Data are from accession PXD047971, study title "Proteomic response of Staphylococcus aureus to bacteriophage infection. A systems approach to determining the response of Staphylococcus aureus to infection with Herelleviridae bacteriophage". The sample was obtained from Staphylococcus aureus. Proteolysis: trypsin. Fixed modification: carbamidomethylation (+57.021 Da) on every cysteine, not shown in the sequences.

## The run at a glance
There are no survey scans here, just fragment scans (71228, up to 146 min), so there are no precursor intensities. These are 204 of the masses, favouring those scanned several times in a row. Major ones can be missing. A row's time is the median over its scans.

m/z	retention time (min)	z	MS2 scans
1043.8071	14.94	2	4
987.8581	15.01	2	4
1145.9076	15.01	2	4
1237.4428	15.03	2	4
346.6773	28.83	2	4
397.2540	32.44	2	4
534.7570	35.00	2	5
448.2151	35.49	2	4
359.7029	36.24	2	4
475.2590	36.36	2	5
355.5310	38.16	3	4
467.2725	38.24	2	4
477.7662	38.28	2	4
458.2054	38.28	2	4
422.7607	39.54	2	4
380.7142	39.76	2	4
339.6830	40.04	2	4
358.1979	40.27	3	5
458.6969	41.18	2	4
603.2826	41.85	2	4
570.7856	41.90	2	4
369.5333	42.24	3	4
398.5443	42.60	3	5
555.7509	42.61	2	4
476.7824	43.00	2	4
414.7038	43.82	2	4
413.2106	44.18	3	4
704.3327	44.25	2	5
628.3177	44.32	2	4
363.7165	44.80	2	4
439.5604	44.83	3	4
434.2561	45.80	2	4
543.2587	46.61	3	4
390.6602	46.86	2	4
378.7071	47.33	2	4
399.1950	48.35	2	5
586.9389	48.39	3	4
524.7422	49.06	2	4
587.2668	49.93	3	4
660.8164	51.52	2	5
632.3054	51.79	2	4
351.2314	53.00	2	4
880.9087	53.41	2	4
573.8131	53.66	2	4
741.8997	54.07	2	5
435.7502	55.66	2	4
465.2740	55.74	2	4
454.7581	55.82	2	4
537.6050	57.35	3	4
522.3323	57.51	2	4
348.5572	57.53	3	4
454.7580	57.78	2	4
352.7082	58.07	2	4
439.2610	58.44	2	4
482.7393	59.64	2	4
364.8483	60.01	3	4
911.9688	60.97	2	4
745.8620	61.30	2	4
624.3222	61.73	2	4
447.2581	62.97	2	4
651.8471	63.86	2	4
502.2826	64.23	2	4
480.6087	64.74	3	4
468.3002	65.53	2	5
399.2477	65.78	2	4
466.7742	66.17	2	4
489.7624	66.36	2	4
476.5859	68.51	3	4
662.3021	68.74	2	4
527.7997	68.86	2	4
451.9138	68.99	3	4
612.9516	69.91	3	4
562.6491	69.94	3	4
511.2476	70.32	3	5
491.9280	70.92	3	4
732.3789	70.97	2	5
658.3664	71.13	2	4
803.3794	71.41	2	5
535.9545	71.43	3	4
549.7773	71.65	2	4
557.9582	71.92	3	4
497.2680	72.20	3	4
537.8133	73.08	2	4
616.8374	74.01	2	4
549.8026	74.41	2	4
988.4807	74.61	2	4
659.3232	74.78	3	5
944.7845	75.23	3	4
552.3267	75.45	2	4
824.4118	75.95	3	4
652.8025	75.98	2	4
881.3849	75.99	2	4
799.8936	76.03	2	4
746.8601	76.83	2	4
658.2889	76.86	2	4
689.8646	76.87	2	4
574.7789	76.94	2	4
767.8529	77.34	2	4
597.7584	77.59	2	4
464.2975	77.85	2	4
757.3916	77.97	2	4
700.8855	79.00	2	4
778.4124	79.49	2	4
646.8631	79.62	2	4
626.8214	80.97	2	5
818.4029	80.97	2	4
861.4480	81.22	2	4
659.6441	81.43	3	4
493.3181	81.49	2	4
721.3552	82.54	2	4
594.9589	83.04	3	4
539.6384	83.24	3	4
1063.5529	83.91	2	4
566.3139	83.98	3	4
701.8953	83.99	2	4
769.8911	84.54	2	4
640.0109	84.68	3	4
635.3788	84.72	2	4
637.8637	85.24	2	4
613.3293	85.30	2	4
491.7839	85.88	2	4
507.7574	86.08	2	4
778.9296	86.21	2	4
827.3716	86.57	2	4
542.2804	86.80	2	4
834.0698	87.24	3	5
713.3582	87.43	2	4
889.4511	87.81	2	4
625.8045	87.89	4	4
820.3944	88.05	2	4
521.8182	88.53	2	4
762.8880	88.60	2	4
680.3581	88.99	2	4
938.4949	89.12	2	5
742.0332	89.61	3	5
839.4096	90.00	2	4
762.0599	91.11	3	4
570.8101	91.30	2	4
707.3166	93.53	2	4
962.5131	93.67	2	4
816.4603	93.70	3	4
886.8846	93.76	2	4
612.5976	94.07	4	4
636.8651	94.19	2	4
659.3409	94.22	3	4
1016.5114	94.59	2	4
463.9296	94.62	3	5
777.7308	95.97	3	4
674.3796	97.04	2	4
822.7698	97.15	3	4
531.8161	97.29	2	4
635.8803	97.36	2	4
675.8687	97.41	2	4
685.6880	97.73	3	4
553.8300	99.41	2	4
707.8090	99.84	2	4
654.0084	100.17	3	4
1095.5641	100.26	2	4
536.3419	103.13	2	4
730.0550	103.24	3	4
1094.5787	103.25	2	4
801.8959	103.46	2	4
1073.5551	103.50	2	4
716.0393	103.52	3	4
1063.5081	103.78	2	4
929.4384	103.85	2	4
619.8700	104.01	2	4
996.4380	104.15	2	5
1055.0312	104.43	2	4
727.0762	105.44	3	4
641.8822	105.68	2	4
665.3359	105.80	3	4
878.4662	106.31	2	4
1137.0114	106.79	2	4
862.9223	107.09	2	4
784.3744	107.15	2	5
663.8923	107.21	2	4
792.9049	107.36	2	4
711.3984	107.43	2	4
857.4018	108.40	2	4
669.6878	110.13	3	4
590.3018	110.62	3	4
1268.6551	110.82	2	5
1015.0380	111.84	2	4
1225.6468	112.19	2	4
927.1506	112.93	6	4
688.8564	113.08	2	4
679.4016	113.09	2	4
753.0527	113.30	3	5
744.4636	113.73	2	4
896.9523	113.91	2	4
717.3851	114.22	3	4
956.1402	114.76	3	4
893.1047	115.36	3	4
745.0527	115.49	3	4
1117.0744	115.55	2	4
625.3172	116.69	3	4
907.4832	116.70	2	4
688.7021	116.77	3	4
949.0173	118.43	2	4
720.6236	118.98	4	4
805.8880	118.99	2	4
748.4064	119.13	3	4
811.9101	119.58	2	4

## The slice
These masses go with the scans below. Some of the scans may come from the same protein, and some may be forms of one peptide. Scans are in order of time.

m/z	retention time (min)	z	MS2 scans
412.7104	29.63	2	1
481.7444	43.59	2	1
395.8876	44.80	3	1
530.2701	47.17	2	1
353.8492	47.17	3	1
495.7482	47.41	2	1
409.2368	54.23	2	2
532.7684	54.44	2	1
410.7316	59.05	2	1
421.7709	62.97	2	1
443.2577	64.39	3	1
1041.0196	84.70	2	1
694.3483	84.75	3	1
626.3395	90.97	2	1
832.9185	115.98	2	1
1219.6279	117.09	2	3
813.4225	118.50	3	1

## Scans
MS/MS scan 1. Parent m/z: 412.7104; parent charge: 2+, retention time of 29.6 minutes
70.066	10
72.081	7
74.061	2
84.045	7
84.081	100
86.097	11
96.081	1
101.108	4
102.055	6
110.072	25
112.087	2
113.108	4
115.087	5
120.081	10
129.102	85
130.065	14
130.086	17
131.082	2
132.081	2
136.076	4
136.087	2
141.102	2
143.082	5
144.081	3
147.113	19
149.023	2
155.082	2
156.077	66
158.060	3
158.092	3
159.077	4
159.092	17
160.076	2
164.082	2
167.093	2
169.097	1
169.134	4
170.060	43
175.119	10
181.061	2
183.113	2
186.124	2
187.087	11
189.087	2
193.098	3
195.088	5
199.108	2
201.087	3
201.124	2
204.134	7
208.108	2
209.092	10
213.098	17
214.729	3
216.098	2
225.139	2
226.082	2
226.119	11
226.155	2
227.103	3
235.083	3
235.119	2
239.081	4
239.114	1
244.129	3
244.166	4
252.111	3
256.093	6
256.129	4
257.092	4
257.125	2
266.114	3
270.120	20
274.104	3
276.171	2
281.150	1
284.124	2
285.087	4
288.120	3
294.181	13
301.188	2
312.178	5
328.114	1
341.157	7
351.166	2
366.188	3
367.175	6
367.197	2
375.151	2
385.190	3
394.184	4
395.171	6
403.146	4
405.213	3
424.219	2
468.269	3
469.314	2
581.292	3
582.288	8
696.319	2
Peptide: KDSAEFK
Confidence in the match: 0.90
Runners-up: n/a
Identified fragments:
* 84.08 = immonium K-NH3
* 129.10 = y_1-H2O
* 147.11 = y_1
* 130.09 = y_1-NH3
* 294.18 = y_2
* 226.12 = b_2-H2O
* 120.08 = immonium F
* 84.05 = immonium E-H2O
* 102.06 = immonium E
* 101.11 = a_1
* 227.10 = b_2-NH3
* 405.21 = y_3-H2O
* 244.13 = b_2
* 581.29 = y_5
* 696.32 = y_6
* 276.17 = y_2-H2O

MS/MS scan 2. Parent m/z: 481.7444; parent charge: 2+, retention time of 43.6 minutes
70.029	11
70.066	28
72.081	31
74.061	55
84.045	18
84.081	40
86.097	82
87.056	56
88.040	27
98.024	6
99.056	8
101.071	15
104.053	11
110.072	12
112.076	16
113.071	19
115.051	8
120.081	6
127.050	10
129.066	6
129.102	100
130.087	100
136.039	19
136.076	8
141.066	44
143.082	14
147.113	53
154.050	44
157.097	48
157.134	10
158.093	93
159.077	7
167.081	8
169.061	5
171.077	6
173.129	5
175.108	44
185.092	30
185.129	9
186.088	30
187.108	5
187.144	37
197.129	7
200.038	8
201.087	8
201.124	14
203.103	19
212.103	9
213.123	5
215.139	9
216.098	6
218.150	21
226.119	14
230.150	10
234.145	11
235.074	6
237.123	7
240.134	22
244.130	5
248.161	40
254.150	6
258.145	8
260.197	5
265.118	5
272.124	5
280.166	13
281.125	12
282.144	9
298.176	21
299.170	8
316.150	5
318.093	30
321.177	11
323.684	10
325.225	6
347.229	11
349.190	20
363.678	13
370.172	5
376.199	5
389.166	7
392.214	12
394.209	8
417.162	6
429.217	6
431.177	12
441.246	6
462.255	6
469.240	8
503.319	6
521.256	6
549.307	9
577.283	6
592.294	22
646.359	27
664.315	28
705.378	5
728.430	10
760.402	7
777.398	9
Peptide: NALSDDVTK
Confidence in the match: 0.99
Runners-up: n/a
Identified fragments:
* 129.10 = y_1-H2O
* 130.09 = y_1-NH3
* 158.09 = a_2
* 86.10 = immonium L/I
* 87.06 = a_1
* 74.06 = immonium T
* 147.11 = y_1
* 248.16 = y_2
* 84.08 = immonium K-NH3
* 72.08 = immonium V
* 186.09 = b_2
* 318.09 = int SDD
* 664.32 = y_6
* 88.04 = immonium D
* 431.18 = int LSDD
* 347.23 = y_3
* 230.15 = y_2-H2O
* 777.40 = y_7
* 282.14 = b_3-NH3
* 299.17 = b_3
* 417.16 = int SDDV
* 577.28 = y_5
* 462.26 = y_4
* 316.15 = int LSD
* 169.06 = b_2-NH3

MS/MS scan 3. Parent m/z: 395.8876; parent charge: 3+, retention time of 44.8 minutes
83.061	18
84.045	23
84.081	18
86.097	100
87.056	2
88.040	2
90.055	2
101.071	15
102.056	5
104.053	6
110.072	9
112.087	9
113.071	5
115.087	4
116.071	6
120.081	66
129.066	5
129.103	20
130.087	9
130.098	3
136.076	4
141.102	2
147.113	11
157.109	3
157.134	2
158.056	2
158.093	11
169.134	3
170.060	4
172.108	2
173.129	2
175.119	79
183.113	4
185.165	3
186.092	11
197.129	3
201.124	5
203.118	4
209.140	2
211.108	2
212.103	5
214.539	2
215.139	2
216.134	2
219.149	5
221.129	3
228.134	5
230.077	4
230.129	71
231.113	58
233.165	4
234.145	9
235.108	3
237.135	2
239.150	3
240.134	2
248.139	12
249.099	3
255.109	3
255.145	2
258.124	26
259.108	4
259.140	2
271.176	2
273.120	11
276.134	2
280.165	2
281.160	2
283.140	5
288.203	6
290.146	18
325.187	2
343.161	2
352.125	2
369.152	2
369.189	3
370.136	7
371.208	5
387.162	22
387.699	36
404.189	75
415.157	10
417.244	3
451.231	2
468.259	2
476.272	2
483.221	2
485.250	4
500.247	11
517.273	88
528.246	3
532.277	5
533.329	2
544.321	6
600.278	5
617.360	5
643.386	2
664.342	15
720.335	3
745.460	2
Peptide: KQPNLEEISK
Confidence in the match: 0.35
Runners-up: n/a
Identified fragments:
* 86.10 = immonium L/I
* 230.13 = y_4-NH3++
* 120.08 = b_2-H2O++
* 84.05 = immonium E-H2O
* 129.10 = y_1-H2O
* 84.08 = immonium K-NH3
* 101.07 = immonium Q
* 147.11 = y_1
* 130.09 = y_1-NH3
* 234.15 = y_2
* 102.06 = immonium E
* 239.15 = b_2-H2O
* 216.13 = y_2-H2O
* 240.13 = b_2-NH3
* 468.26 = b_4
* 451.23 = b_4-NH3
* 325.19 = int PNL
* 87.06 = immonium N
* 476.27 = y_4

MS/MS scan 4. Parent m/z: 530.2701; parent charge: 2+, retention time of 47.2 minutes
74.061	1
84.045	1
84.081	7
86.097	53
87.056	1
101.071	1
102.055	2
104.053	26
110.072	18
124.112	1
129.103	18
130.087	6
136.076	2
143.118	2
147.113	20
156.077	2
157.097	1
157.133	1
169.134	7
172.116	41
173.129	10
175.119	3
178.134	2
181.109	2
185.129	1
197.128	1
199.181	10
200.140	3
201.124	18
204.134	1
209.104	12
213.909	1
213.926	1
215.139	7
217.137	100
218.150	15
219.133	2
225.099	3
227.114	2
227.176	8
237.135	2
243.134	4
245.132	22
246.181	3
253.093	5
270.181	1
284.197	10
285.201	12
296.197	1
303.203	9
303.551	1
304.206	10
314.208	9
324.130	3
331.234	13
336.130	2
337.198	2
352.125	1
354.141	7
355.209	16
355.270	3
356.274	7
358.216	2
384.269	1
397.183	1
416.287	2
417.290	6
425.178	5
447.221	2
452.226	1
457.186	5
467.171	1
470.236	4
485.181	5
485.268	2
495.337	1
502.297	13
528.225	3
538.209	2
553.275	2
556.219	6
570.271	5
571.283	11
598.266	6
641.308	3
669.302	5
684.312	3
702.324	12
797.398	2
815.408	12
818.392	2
Peptide: MIIMTDHAK
Confidence in the match: 0.99
Runners-up: n/a
Identified fragments:
* 217.14 = a_2
* 86.10 = immonium L/I
* 104.05 = immonium M
* 245.13 = b_2
* 147.11 = y_1
* 129.10 = y_1-H2O
* 110.07 = immonium H
* 201.12 = y_2-NH3
* 355.21 = y_3
* 218.15 = y_2
* 702.32 = y_6
* 815.41 = y_7
* 209.10 = int HA
* 571.28 = y_5
* 199.18 = int II-CO
* 227.18 = int II
* 84.08 = immonium K-NH3
* 354.14 = int TDH
* 130.09 = y_1-NH3
* 253.09 = int DH
* 485.18 = int MTDH
* 425.18 = int TDHA
* 470.24 = y_4
* 324.13 = int DHA
* 200.14 = y_2-H2O
* 225.10 = int DH-CO
* 684.31 = y_6-H2O
* 181.11 = int HA-CO
* 358.22 = b_3
* 336.13 = int TDH-H2O
* 553.28 = y_5-H2O
* 797.40 = y_7-H2O
* 337.20 = y_3-H2O
* 74.06 = immonium T
* 452.23 = y_4-H2O

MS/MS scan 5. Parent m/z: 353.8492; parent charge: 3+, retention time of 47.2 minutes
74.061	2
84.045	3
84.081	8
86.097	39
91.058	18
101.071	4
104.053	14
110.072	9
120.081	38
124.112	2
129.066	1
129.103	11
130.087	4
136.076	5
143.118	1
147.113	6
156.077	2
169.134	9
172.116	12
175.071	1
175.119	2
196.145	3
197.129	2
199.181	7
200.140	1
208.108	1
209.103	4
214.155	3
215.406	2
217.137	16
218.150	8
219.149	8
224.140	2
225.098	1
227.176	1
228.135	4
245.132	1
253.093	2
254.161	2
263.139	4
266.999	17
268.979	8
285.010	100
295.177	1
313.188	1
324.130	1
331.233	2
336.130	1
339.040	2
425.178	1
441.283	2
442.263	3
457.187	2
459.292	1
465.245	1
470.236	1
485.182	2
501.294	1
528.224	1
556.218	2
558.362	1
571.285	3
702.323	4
The same neutral mass as scan 4, at another charge and at about the same time. Recurring here: that scan's b_2, y_1, y_2, y_4, y_5 and y_6.
Peptide: MIIMTDHAK
Confidence in the match: 0.99
Runners-up: n/a
Identified fragments:
* 86.10 = immonium L/I
* 217.14 = a_2
* 104.05 = immonium M
* 129.10 = y_1-H2O
* 110.07 = immonium H
* 84.08 = immonium K-NH3
* 218.15 = y_2
* 147.11 = y_1
* 130.09 = y_1-NH3
* 702.32 = y_6
* 571.29 = y_5
* 74.06 = y_1++
* 485.18 = int MTDH
* 200.14 = y_2-H2O
* 425.18 = int TDHA
* 470.24 = y_4
* 245.13 = b_2
* 324.13 = int DHA

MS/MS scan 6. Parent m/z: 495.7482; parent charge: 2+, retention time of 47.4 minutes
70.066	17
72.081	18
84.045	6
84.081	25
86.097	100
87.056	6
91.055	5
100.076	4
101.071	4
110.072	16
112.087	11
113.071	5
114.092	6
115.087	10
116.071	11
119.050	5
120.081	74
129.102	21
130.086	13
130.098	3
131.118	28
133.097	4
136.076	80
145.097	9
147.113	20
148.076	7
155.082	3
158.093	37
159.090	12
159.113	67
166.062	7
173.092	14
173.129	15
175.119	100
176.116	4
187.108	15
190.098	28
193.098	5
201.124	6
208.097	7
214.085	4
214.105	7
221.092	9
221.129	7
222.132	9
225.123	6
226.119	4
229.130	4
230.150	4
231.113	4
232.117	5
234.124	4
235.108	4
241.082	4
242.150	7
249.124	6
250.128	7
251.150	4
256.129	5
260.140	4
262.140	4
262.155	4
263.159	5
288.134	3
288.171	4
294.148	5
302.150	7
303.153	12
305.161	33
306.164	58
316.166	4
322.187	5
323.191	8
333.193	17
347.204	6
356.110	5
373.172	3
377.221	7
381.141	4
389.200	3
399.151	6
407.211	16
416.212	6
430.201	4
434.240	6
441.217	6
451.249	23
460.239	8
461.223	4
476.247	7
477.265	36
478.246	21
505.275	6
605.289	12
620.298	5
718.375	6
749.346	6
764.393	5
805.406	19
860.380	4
Peptide: LQEDATWK
Confidence in the match: 0.99
Runners-up: n/a
Identified fragments:
* 86.10 = immonium L/I
* 84.08 = immonium K-NH3
* 129.10 = y_1-H2O
* 147.11 = y_1
* 333.19 = y_2
* 130.09 = y_1-NH3
* 159.09 = immonium W
* 242.15 = b_2
* 84.05 = immonium E-H2O
* 225.12 = b_2-NH3
* 749.35 = y_6
* 434.24 = y_3
* 505.28 = y_4
* 620.30 = y_5
* 316.17 = y_2-NH3
* 101.07 = immonium Q
* 430.20 = y_7-H2O++
* 860.38 = y_7-NH3

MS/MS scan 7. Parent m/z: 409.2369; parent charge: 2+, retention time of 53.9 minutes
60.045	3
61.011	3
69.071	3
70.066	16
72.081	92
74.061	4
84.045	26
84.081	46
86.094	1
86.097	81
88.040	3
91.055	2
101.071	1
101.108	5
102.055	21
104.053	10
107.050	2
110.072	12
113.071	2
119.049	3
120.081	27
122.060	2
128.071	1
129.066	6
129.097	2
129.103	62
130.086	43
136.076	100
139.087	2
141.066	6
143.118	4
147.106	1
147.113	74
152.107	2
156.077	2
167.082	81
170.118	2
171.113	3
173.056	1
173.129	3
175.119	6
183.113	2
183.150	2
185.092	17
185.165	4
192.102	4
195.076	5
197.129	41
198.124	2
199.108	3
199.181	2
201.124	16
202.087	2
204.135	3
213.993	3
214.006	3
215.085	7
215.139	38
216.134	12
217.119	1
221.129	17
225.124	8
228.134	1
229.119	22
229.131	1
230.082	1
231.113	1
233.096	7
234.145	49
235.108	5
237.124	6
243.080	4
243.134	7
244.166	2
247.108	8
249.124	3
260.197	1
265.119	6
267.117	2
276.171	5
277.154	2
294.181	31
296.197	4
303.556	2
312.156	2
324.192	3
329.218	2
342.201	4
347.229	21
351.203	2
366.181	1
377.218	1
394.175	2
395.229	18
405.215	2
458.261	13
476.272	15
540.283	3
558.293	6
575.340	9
Peptide: ELVELSK
Confidence in the match: 0.98
Runners-up: n/a
Identified fragments:
* 72.08 = immonium V
* 86.10 = immonium L/I
* 147.11 = y_1
* 129.10 = y_1-H2O
* 234.15 = y_2
* 84.08 = immonium K-NH3
* 130.09 = y_1-NH3
* 215.14 = a_2
* 84.05 = immonium E-H2O
* 102.06 = a_1
* 347.23 = y_3
* 476.27 = y_4
* 458.26 = y_4-H2O
* 216.13 = y_2-H2O
* 575.34 = y_5
* 225.12 = b_2-H2O
* 243.13 = b_2
* 101.11 = immonium K
* 342.20 = b_3
* 324.19 = b_3-H2O
* 60.05 = immonium S
* 329.22 = y_3-H2O
* 217.12 = y_2-NH3

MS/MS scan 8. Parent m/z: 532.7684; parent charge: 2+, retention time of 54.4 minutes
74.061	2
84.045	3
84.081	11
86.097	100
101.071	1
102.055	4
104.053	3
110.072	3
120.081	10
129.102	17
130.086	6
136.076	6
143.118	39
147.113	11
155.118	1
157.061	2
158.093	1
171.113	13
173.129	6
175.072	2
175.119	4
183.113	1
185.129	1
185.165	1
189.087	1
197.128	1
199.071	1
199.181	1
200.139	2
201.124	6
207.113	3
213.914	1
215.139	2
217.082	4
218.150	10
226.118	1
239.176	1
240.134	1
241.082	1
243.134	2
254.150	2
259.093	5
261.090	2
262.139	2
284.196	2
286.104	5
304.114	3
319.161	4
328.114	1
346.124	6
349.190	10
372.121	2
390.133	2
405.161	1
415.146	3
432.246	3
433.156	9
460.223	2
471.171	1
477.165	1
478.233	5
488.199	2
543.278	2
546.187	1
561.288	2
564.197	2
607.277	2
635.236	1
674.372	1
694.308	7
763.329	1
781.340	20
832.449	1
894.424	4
Peptide: GLISSEEMAK
Confidence in the match: 0.99
Runners-up: n/a
Identified fragments:
* 86.10 = immonium L/I
* 143.12 = a_2
* 781.34 = y_7
* 129.10 = y_1-H2O
* 171.11 = b_2
* 147.11 = y_1
* 84.08 = immonium K-NH3
* 349.19 = y_3
* 218.15 = y_2
* 433.16 = int SSEE
* 694.31 = y_6
* 130.09 = y_1-NH3
* 346.12 = int SEE
* 201.12 = y_2-NH3
* 259.09 = int EE
* 478.23 = y_4
* 286.10 = int SSE-H2O
* 894.42 = y_8
* 102.06 = immonium E
* 217.08 = int SE
* 104.05 = immonium M
* 84.05 = immonium E-H2O
* 304.11 = int SSE
* 460.22 = y_4-H2O
* 607.28 = y_5
* 175.07 = int SS
* 200.14 = y_2-H2O
* 157.06 = int SS-H2O
* 372.12 = int EEM-H2O
* 284.20 = b_3
* 261.09 = int EM
* 390.13 = int EEM
* 763.33 = y_7-H2O
* 199.07 = int SE-H2O
* 477.17 = int SEEM
* 241.08 = int EE-H2O
* 328.11 = int SEE-H2O
* 189.09 = int SE-CO

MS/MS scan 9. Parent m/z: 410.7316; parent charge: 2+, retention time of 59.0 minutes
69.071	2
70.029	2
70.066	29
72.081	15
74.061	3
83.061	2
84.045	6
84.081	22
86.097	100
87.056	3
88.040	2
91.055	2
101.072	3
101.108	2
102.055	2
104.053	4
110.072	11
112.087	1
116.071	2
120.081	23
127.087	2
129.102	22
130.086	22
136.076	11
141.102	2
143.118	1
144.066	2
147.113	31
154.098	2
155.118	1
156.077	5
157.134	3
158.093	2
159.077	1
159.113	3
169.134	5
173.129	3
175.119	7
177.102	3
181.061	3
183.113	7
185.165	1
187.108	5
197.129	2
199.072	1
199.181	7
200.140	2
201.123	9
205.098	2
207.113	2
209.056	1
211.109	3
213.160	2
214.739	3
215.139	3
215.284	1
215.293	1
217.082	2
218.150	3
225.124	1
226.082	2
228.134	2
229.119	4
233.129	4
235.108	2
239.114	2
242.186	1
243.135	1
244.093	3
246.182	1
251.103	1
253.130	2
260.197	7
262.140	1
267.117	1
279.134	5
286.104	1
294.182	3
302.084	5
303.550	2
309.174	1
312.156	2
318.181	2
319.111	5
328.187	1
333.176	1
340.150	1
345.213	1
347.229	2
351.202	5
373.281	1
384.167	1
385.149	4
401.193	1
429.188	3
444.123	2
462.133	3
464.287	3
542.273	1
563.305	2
Peptide: ENLLGFK
Confidence in the match: 0.45
Runners-up: LNELGFK, probability 0.15
Identified fragments (best match):
* 86.10 = immonium L/I
* 147.11 = y_1
* 120.08 = immonium F
* 130.09 = y_1-NH3
* 129.10 = y_1-H2O
* 84.08 = immonium K-NH3
* 84.05 = immonium E-H2O
* 351.20 = y_3
* 294.18 = y_2
* 464.29 = y_4
* 244.09 = b_2
* 87.06 = immonium N
* 226.08 = b_2-H2O
* 102.06 = a_1
* 318.18 = int LGF
* 101.11 = immonium K
* 340.15 = b_3-NH3

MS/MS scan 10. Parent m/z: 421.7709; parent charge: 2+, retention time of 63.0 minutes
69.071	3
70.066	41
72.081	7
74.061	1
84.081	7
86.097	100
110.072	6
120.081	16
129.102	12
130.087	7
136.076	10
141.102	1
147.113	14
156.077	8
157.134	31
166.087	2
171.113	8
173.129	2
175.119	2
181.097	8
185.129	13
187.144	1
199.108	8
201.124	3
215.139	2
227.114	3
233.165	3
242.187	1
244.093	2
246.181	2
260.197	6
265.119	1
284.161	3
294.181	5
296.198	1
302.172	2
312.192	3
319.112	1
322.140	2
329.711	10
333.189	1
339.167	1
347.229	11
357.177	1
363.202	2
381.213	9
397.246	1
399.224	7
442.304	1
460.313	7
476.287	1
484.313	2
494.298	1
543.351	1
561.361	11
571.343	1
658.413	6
Peptide: IAPTLSLK
Confidence in the match: 0.99
Runners-up: n/a
Identified fragments:
* 86.10 = immonium L/I
* 70.07 = immonium P
* 157.13 = a_2
* 147.11 = y_1
* 185.13 = b_2
* 129.10 = y_1-H2O
* 347.23 = y_3
* 561.36 = y_5
* 329.71 = y_6++
* 171.11 = int PT-CO
* 181.10 = int PT-H2O
* 199.11 = int PT
* 84.08 = immonium K-NH3
* 130.09 = y_1-NH3
* 460.31 = y_4
* 399.22 = int PTLS
* 658.41 = y_6
* 260.20 = y_2
* 294.18 = int PTL-H2O
* 201.12 = int LS
* 312.19 = int PTL
* 284.16 = int TLS-H2O
* 302.17 = int TLS
* 215.14 = int TL
* 173.13 = int LS-CO
* 187.14 = int TL-CO
* 242.19 = y_2-H2O
* 543.35 = y_5-H2O
* 442.30 = y_4-H2O
* 74.06 = immonium T

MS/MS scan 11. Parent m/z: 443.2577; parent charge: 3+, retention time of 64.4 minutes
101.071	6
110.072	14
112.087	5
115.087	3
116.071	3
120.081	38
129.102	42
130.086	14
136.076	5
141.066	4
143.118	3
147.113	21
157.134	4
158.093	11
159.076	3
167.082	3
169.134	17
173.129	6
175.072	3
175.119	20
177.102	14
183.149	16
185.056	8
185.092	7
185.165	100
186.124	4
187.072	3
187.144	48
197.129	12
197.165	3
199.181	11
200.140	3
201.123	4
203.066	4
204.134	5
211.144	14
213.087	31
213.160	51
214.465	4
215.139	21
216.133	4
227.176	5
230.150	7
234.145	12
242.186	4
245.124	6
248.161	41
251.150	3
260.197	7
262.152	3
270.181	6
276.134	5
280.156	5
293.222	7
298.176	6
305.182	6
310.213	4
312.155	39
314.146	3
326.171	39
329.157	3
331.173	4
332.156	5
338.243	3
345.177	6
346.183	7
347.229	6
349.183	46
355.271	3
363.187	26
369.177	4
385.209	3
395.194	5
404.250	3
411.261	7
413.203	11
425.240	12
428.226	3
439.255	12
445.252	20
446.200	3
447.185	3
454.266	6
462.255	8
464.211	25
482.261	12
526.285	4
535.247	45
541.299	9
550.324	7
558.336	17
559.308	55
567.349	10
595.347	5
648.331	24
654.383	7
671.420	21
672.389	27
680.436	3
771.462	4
Peptide: LKPDLIIADSSR
Confidence in the match: 0.99
Runners-up: n/a
Identified fragments:
* 349.18 = y_3
* 535.25 = y_5
* 464.21 = y_4
* 648.33 = y_6
* 175.12 = y_1
* 158.09 = y_1-NH3
* 567.35 = b_5
* 550.32 = b_5-NH3
* 454.27 = b_4
* 245.12 = y_2-NH3
* 332.16 = y_3-NH3
* 112.09 = immonium R-NH3
* 242.19 = b_2
* 331.17 = y_3-H2O
* 262.15 = y_2
* 680.44 = b_6
* 446.20 = y_4-H2O
* 447.19 = y_4-NH3
Probable second peptide in the scan: IVLPVDTK, charge 2, m/z 442.78; its peaks: y_1 147.11, b_2 213.16, y_2 248.16, y_3 363.19, y_4 462.26, y_5 559.31, y_6 672.39, y_7 771.46

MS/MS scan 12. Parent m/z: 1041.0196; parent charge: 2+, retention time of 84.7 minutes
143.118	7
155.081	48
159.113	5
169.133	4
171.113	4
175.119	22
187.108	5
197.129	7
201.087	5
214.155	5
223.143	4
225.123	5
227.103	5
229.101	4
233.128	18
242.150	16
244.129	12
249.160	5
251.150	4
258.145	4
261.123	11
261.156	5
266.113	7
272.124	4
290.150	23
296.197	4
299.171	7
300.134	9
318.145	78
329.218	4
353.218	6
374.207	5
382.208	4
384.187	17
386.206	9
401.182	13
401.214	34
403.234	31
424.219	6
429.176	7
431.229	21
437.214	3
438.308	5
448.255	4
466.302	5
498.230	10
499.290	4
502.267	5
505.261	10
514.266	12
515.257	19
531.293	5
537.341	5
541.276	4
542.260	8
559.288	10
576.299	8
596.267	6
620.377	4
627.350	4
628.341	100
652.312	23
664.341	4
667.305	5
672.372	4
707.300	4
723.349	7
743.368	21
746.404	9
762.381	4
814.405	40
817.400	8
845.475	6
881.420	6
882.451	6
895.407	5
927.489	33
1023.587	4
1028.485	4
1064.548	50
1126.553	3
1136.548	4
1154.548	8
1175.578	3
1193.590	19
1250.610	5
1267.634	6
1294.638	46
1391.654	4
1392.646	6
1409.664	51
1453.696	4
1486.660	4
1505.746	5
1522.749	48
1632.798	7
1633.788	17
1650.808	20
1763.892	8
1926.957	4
Peptide: GPYLQLDTEHLADLNPER
Confidence in the match: 0.99
Runners-up: n/a
Identified fragments:
* 628.34 = y_5
* 318.15 = b_3
* 1409.66 = y_12
* 1064.55 = y_9
* 155.08 = b_2
* 1522.75 = y_13
* 1294.64 = y_11
* 814.41 = y_7
* 401.21 = y_3
* 927.49 = y_8
* 403.23 = a_4
* 290.15 = a_3
* 175.12 = y_1
* 743.37 = y_6
* 431.23 = b_4
* 1650.81 = y_14
* 1193.59 = y_10
* 515.26 = y_4
* 233.13 = int PY-CO
* 1633.79 = y_14-NH3
* 384.19 = y_3-NH3
* 242.15 = int LQ
* 261.12 = int PY
* 559.29 = b_5
* 498.23 = y_4-NH3
* 300.13 = b_3-H2O
* 1154.55 = b_10
* 1763.89 = y_15
* 542.26 = b_5-NH3
* 817.40 = y_14-NH3++
* 1632.80 = y_14-H2O
* 882.45 = y_15++
* 1392.65 = y_12-NH3
* 1267.63 = b_11
* 374.21 = int PYL
* 531.29 = a_5
* 1250.61 = b_11-NH3
* 502.27 = int PYLQ
* 214.16 = int LQ-CO
* 227.10 = int PE
* 1926.96 = y_16
* 1453.70 = b_13
* 672.37 = b_6
* 1391.65 = y_12-H2O
* 541.28 = b_5-H2O
* 251.15 = int HL
* 1175.58 = y_10-H2O
* 1126.55 = a_10
* 437.21 = int HLAD

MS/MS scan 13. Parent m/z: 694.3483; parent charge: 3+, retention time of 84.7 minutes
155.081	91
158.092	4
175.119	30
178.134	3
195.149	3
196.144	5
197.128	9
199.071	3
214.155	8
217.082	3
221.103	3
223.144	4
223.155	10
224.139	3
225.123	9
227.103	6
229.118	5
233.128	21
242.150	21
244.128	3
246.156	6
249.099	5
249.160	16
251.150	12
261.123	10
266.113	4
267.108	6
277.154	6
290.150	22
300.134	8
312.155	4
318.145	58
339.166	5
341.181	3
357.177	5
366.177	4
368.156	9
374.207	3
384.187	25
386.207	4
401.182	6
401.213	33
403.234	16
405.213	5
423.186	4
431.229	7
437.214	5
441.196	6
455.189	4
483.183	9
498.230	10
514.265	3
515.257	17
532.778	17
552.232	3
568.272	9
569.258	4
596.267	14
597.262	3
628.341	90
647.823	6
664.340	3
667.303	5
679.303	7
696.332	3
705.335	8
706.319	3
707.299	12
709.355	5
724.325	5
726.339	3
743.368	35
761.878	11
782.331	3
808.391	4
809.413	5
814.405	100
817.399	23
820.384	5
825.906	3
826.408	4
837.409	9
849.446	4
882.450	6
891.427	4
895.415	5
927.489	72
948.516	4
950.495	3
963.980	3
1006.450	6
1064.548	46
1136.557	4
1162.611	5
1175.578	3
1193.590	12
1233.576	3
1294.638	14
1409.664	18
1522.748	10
Same neutral mass as scan 12, in a different charge state and at about the same time. Recurring here: scan 12's y_7, y_8, y_9, y_10, y_11, y_12, y_13 and y_15++.
Peptide: GPYLQLDTEHLADLNPER
Confidence in the match: 0.99
Runners-up: n/a
Identified fragments:
* 814.41 = y_7
* 155.08 = b_2
* 628.34 = y_5
* 927.49 = y_8
* 318.15 = b_3
* 1064.55 = y_9
* 743.37 = y_6
* 401.21 = y_3
* 175.12 = y_1
* 384.19 = y_3-NH3
* 817.40 = y_14-NH3++
* 290.15 = a_3
* 242.15 = int LQ
* 233.13 = int PY-CO
* 1409.66 = y_12
* 532.78 = y_9++
* 515.26 = y_4
* 249.16 = int YL-CO
* 403.23 = a_4
* 1294.64 = y_11
* 1193.59 = y_10
* 251.15 = int HL
* 761.88 = y_13++
* 223.16 = int HL-CO
* 261.12 = int PY
* 498.23 = y_4-NH3
* 1522.75 = y_13
* 483.18 = int DTEH
* 368.16 = int TEH
* 705.34 = y_12++
* 300.13 = b_3-H2O
* 214.16 = int LQ-CO
* 431.23 = b_4
* 227.10 = int PE
* 267.11 = int EH
* 882.45 = y_15++
* 277.15 = int YL
* 647.82 = y_11++
* 405.21 = int YLQ
* 437.21 = int HLAD
* 357.18 = int QLD
* 249.10 = int EH-H2O
* 229.12 = int LD
* 569.26 = b_10-NH3++
* 158.09 = y_1-NH3
* 826.41 = y_14++ M+1
* 217.08 = int DT
* 199.07 = int DT-H2O
* 825.91 = y_14++
* 374.21 = int PYL
* 1175.58 = y_10-H2O
* 963.98 = y_16++
* 726.34 = y_6-NH3
* 696.33 = y_12-H2O++

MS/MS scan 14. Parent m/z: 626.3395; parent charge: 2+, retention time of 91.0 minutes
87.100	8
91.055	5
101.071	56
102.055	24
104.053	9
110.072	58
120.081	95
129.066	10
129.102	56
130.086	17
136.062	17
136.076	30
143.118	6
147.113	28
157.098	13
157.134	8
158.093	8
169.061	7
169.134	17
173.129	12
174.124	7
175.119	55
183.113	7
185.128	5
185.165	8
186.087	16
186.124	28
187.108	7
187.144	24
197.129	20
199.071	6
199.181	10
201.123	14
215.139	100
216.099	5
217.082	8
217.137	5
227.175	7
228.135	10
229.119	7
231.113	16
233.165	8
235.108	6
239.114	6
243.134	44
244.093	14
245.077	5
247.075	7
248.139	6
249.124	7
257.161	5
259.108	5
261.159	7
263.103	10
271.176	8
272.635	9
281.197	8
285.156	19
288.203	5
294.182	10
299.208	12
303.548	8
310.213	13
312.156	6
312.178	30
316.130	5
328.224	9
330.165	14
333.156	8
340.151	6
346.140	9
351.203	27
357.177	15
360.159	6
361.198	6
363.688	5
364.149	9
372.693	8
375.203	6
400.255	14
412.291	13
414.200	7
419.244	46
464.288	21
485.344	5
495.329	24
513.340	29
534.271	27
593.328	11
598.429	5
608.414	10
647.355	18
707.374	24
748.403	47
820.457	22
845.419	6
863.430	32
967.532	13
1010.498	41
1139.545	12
Peptide: VGQFLNELGFK
Confidence in the match: 0.99
Runners-up: n/a
Identified fragments:
* 120.08 = immonium F
* 101.07 = immonium Q
* 129.10 = a_2
* 147.11 = y_1
* 351.20 = y_3
* 707.37 = y_6
* 102.06 = immonium E
* 820.46 = y_7
* 464.29 = y_4
* 285.16 = b_3
* 130.09 = y_1-NH3
* 357.18 = int LNE
* 157.10 = b_2
* 967.53 = y_8
* 593.33 = y_5
* 294.18 = y_2
* 333.16 = int GQF
* 414.20 = int NELG
* 375.20 = int FLN
* 257.16 = a_3

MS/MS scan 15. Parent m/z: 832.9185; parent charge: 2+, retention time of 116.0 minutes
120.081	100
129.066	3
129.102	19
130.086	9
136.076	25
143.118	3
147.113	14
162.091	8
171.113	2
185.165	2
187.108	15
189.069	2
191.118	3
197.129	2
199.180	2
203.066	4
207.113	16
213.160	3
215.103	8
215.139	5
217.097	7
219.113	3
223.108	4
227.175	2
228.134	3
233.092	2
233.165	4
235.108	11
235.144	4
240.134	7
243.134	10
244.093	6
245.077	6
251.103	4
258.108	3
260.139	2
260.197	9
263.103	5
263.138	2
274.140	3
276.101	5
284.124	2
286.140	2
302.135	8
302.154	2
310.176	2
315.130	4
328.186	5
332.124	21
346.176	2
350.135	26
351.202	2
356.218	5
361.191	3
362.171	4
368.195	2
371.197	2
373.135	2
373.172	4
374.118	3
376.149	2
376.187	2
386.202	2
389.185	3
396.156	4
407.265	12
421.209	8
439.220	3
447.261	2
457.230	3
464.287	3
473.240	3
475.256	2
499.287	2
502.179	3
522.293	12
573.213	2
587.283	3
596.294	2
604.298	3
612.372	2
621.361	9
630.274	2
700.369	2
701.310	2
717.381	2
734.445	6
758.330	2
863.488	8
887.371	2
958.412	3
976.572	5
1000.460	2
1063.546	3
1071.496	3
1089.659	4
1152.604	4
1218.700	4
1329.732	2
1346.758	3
Relative to scan 14, the neutral mass is about 413.16 Da heavier. Shared peaks include scan 14's y_1, y_3 and y_4.
Peptide: YSYVGQFLNELGFK
Confidence in the match: 0.65
Runners-up: n/a
Identified fragments:
* 120.08 = immonium F
* 136.08 = immonium Y
* 129.10 = y_1-H2O
* 147.11 = y_1
* 130.09 = y_1-NH3
* 396.16 = b_3-H2O
* 223.11 = a_2
* 1152.60 = y_10
* 251.10 = b_2
* 464.29 = y_4
* 351.20 = y_3
* 475.26 = y_8-H2O++
* 447.26 = y_4-NH3
* 233.09 = b_2-H2O

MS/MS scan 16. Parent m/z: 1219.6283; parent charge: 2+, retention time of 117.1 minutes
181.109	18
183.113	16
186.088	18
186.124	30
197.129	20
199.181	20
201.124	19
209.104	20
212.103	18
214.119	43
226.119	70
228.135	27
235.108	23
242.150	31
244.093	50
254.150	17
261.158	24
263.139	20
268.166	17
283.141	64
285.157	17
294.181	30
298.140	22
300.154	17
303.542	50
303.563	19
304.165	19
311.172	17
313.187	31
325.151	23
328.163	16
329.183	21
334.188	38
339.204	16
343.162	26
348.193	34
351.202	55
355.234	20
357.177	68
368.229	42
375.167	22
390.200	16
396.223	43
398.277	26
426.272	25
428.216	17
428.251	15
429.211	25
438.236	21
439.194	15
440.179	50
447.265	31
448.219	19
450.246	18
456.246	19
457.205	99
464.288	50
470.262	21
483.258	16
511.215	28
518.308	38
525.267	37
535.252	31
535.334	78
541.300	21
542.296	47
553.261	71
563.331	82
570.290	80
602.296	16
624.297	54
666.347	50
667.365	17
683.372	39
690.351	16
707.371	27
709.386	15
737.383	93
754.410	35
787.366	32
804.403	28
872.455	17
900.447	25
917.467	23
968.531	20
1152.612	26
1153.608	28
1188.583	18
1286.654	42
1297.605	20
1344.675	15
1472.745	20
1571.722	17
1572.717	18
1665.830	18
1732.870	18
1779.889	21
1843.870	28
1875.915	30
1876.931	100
Against scan 14, the neutral mass is about 1186.58 Da heavier. Shared peaks include that scan's y_2, y_3, y_4 and y_6.
Peptide: AGLLAHPNYSYVGQFLNELGFK
Confidence in the match: 0.90
Runners-up: n/a
Identified fragments:
* 563.33 = b_6
* 535.33 = a_6
* 351.20 = y_3
* 464.29 = y_4
* 1286.65 = b_12
* 447.27 = y_4-NH3
* 242.15 = b_3
* 294.18 = y_2
* 1875.92 = y_16
* 1153.61 = y_10 M+1
* 707.37 = y_6
* 398.28 = a_5
* 1152.61 = y_10
* 426.27 = b_5
* 355.23 = b_4
* 690.35 = y_6-NH3

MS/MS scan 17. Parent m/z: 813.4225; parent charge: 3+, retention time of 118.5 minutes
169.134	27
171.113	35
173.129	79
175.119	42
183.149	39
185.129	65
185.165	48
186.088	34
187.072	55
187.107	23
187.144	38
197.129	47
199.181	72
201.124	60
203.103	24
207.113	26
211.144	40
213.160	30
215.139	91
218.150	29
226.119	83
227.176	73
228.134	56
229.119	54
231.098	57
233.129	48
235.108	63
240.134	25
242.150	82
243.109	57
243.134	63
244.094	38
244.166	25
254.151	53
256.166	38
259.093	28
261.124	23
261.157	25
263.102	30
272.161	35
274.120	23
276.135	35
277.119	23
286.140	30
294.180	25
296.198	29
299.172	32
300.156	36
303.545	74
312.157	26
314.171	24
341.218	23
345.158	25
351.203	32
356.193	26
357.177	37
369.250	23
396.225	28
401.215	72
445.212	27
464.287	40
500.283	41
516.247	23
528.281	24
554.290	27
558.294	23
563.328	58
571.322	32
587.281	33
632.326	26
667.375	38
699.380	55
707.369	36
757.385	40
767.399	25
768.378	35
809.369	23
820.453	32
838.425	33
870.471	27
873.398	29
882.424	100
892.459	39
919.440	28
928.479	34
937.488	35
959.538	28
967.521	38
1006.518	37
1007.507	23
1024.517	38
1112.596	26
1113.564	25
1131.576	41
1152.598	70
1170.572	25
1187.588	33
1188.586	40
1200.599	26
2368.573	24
Same neutral mass as scan 16, in a different charge state. Shared peaks include that scan's b_3, b_6, y_2, y_3, y_4, y_6 and y_10.
Peptide: AGLLAHPNYSYVGQFLNELGFK
Confidence in the match: 0.99
Runners-up: n/a
Identified fragments:
* 242.15 = b_3
* 1152.60 = y_10
* 563.33 = b_6
* 1188.59 = b_11 M+1
* 464.29 = y_4
* 967.52 = y_8
* 1024.52 = b_10
* 1006.52 = b_10-H2O
* 707.37 = y_6
* 937.49 = b_9
* 1187.59 = b_11
* 351.20 = y_3
* 820.45 = y_7
* 294.18 = y_2
Probable second peptide in the scan: LEDQPQWINALGDFIQAVPER, charge 3, m/z 813.75; its peaks: y_1 175.12, b_2 243.13, y_3 401.22, y_4 500.28, y_6 699.38, y_10 1131.58

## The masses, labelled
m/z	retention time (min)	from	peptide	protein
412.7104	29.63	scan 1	KDSAEFK	Iron citrate ABC transporter substrate-binding protein (A0A641A761)
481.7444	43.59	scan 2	NALSDDVTK	Iron citrate ABC transporter substrate-binding protein (A0A641A761)
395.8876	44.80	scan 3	KQPNLEEISK (only a guess)	Iron citrate ABC transporter substrate-binding protein (A0A641A761), if the peptide is right
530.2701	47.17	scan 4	MIIMTDHAK	Iron citrate ABC transporter substrate-binding protein (A0A641A761)
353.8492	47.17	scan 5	MIIMTDHAK	Iron citrate ABC transporter substrate-binding protein (A0A641A761)
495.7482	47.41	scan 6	LQEDATWK	Iron citrate ABC transporter substrate-binding protein (A0A641A761)
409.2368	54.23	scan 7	ELVELSK	Iron citrate ABC transporter substrate-binding protein (A0A641A761)
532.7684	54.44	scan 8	GLISSEEMAK	Iron citrate ABC transporter substrate-binding protein (A0A641A761)
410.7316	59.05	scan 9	ENLLGFK (only a guess)	-
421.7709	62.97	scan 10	IAPTLSLK	Iron citrate ABC transporter substrate-binding protein (A0A641A761)
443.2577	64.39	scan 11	LKPDLIIADSSR	Iron citrate ABC transporter substrate-binding protein (A0A641A761)
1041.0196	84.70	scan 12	GPYLQLDTEHLADLNPER	Iron citrate ABC transporter substrate-binding protein (A0A641A761)
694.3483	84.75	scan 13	GPYLQLDTEHLADLNPER	Iron citrate ABC transporter substrate-binding protein (A0A641A761)
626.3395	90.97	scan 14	VGQFLNELGFK	Iron citrate ABC transporter substrate-binding protein (A0A641A761)
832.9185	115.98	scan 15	YSYVGQFLNELGFK (uncertain)	Iron citrate ABC transporter substrate-binding protein (A0A641A761), if the peptide is right
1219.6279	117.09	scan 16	AGLLAHPNYSYVGQFLNELGFK	Iron citrate ABC transporter substrate-binding protein (A0A641A761)
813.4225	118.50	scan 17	AGLLAHPNYSYVGQFLNELGFK	Iron citrate ABC transporter substrate-binding protein (A0A641A761)

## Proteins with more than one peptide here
- Scans 1, 2, 4, 5, 6, 7, 8, 10, 11, 12, 13, 14, 16 and 17: 11 peptides of Iron citrate ABC transporter substrate-binding protein (D7S40_09445, A0A641A761). These scans cover residues 115-126, 137-144, 204-234, 242-275, 277-284 and 307-323 of its 327 residues. Scans 3 and 15 may belong here too.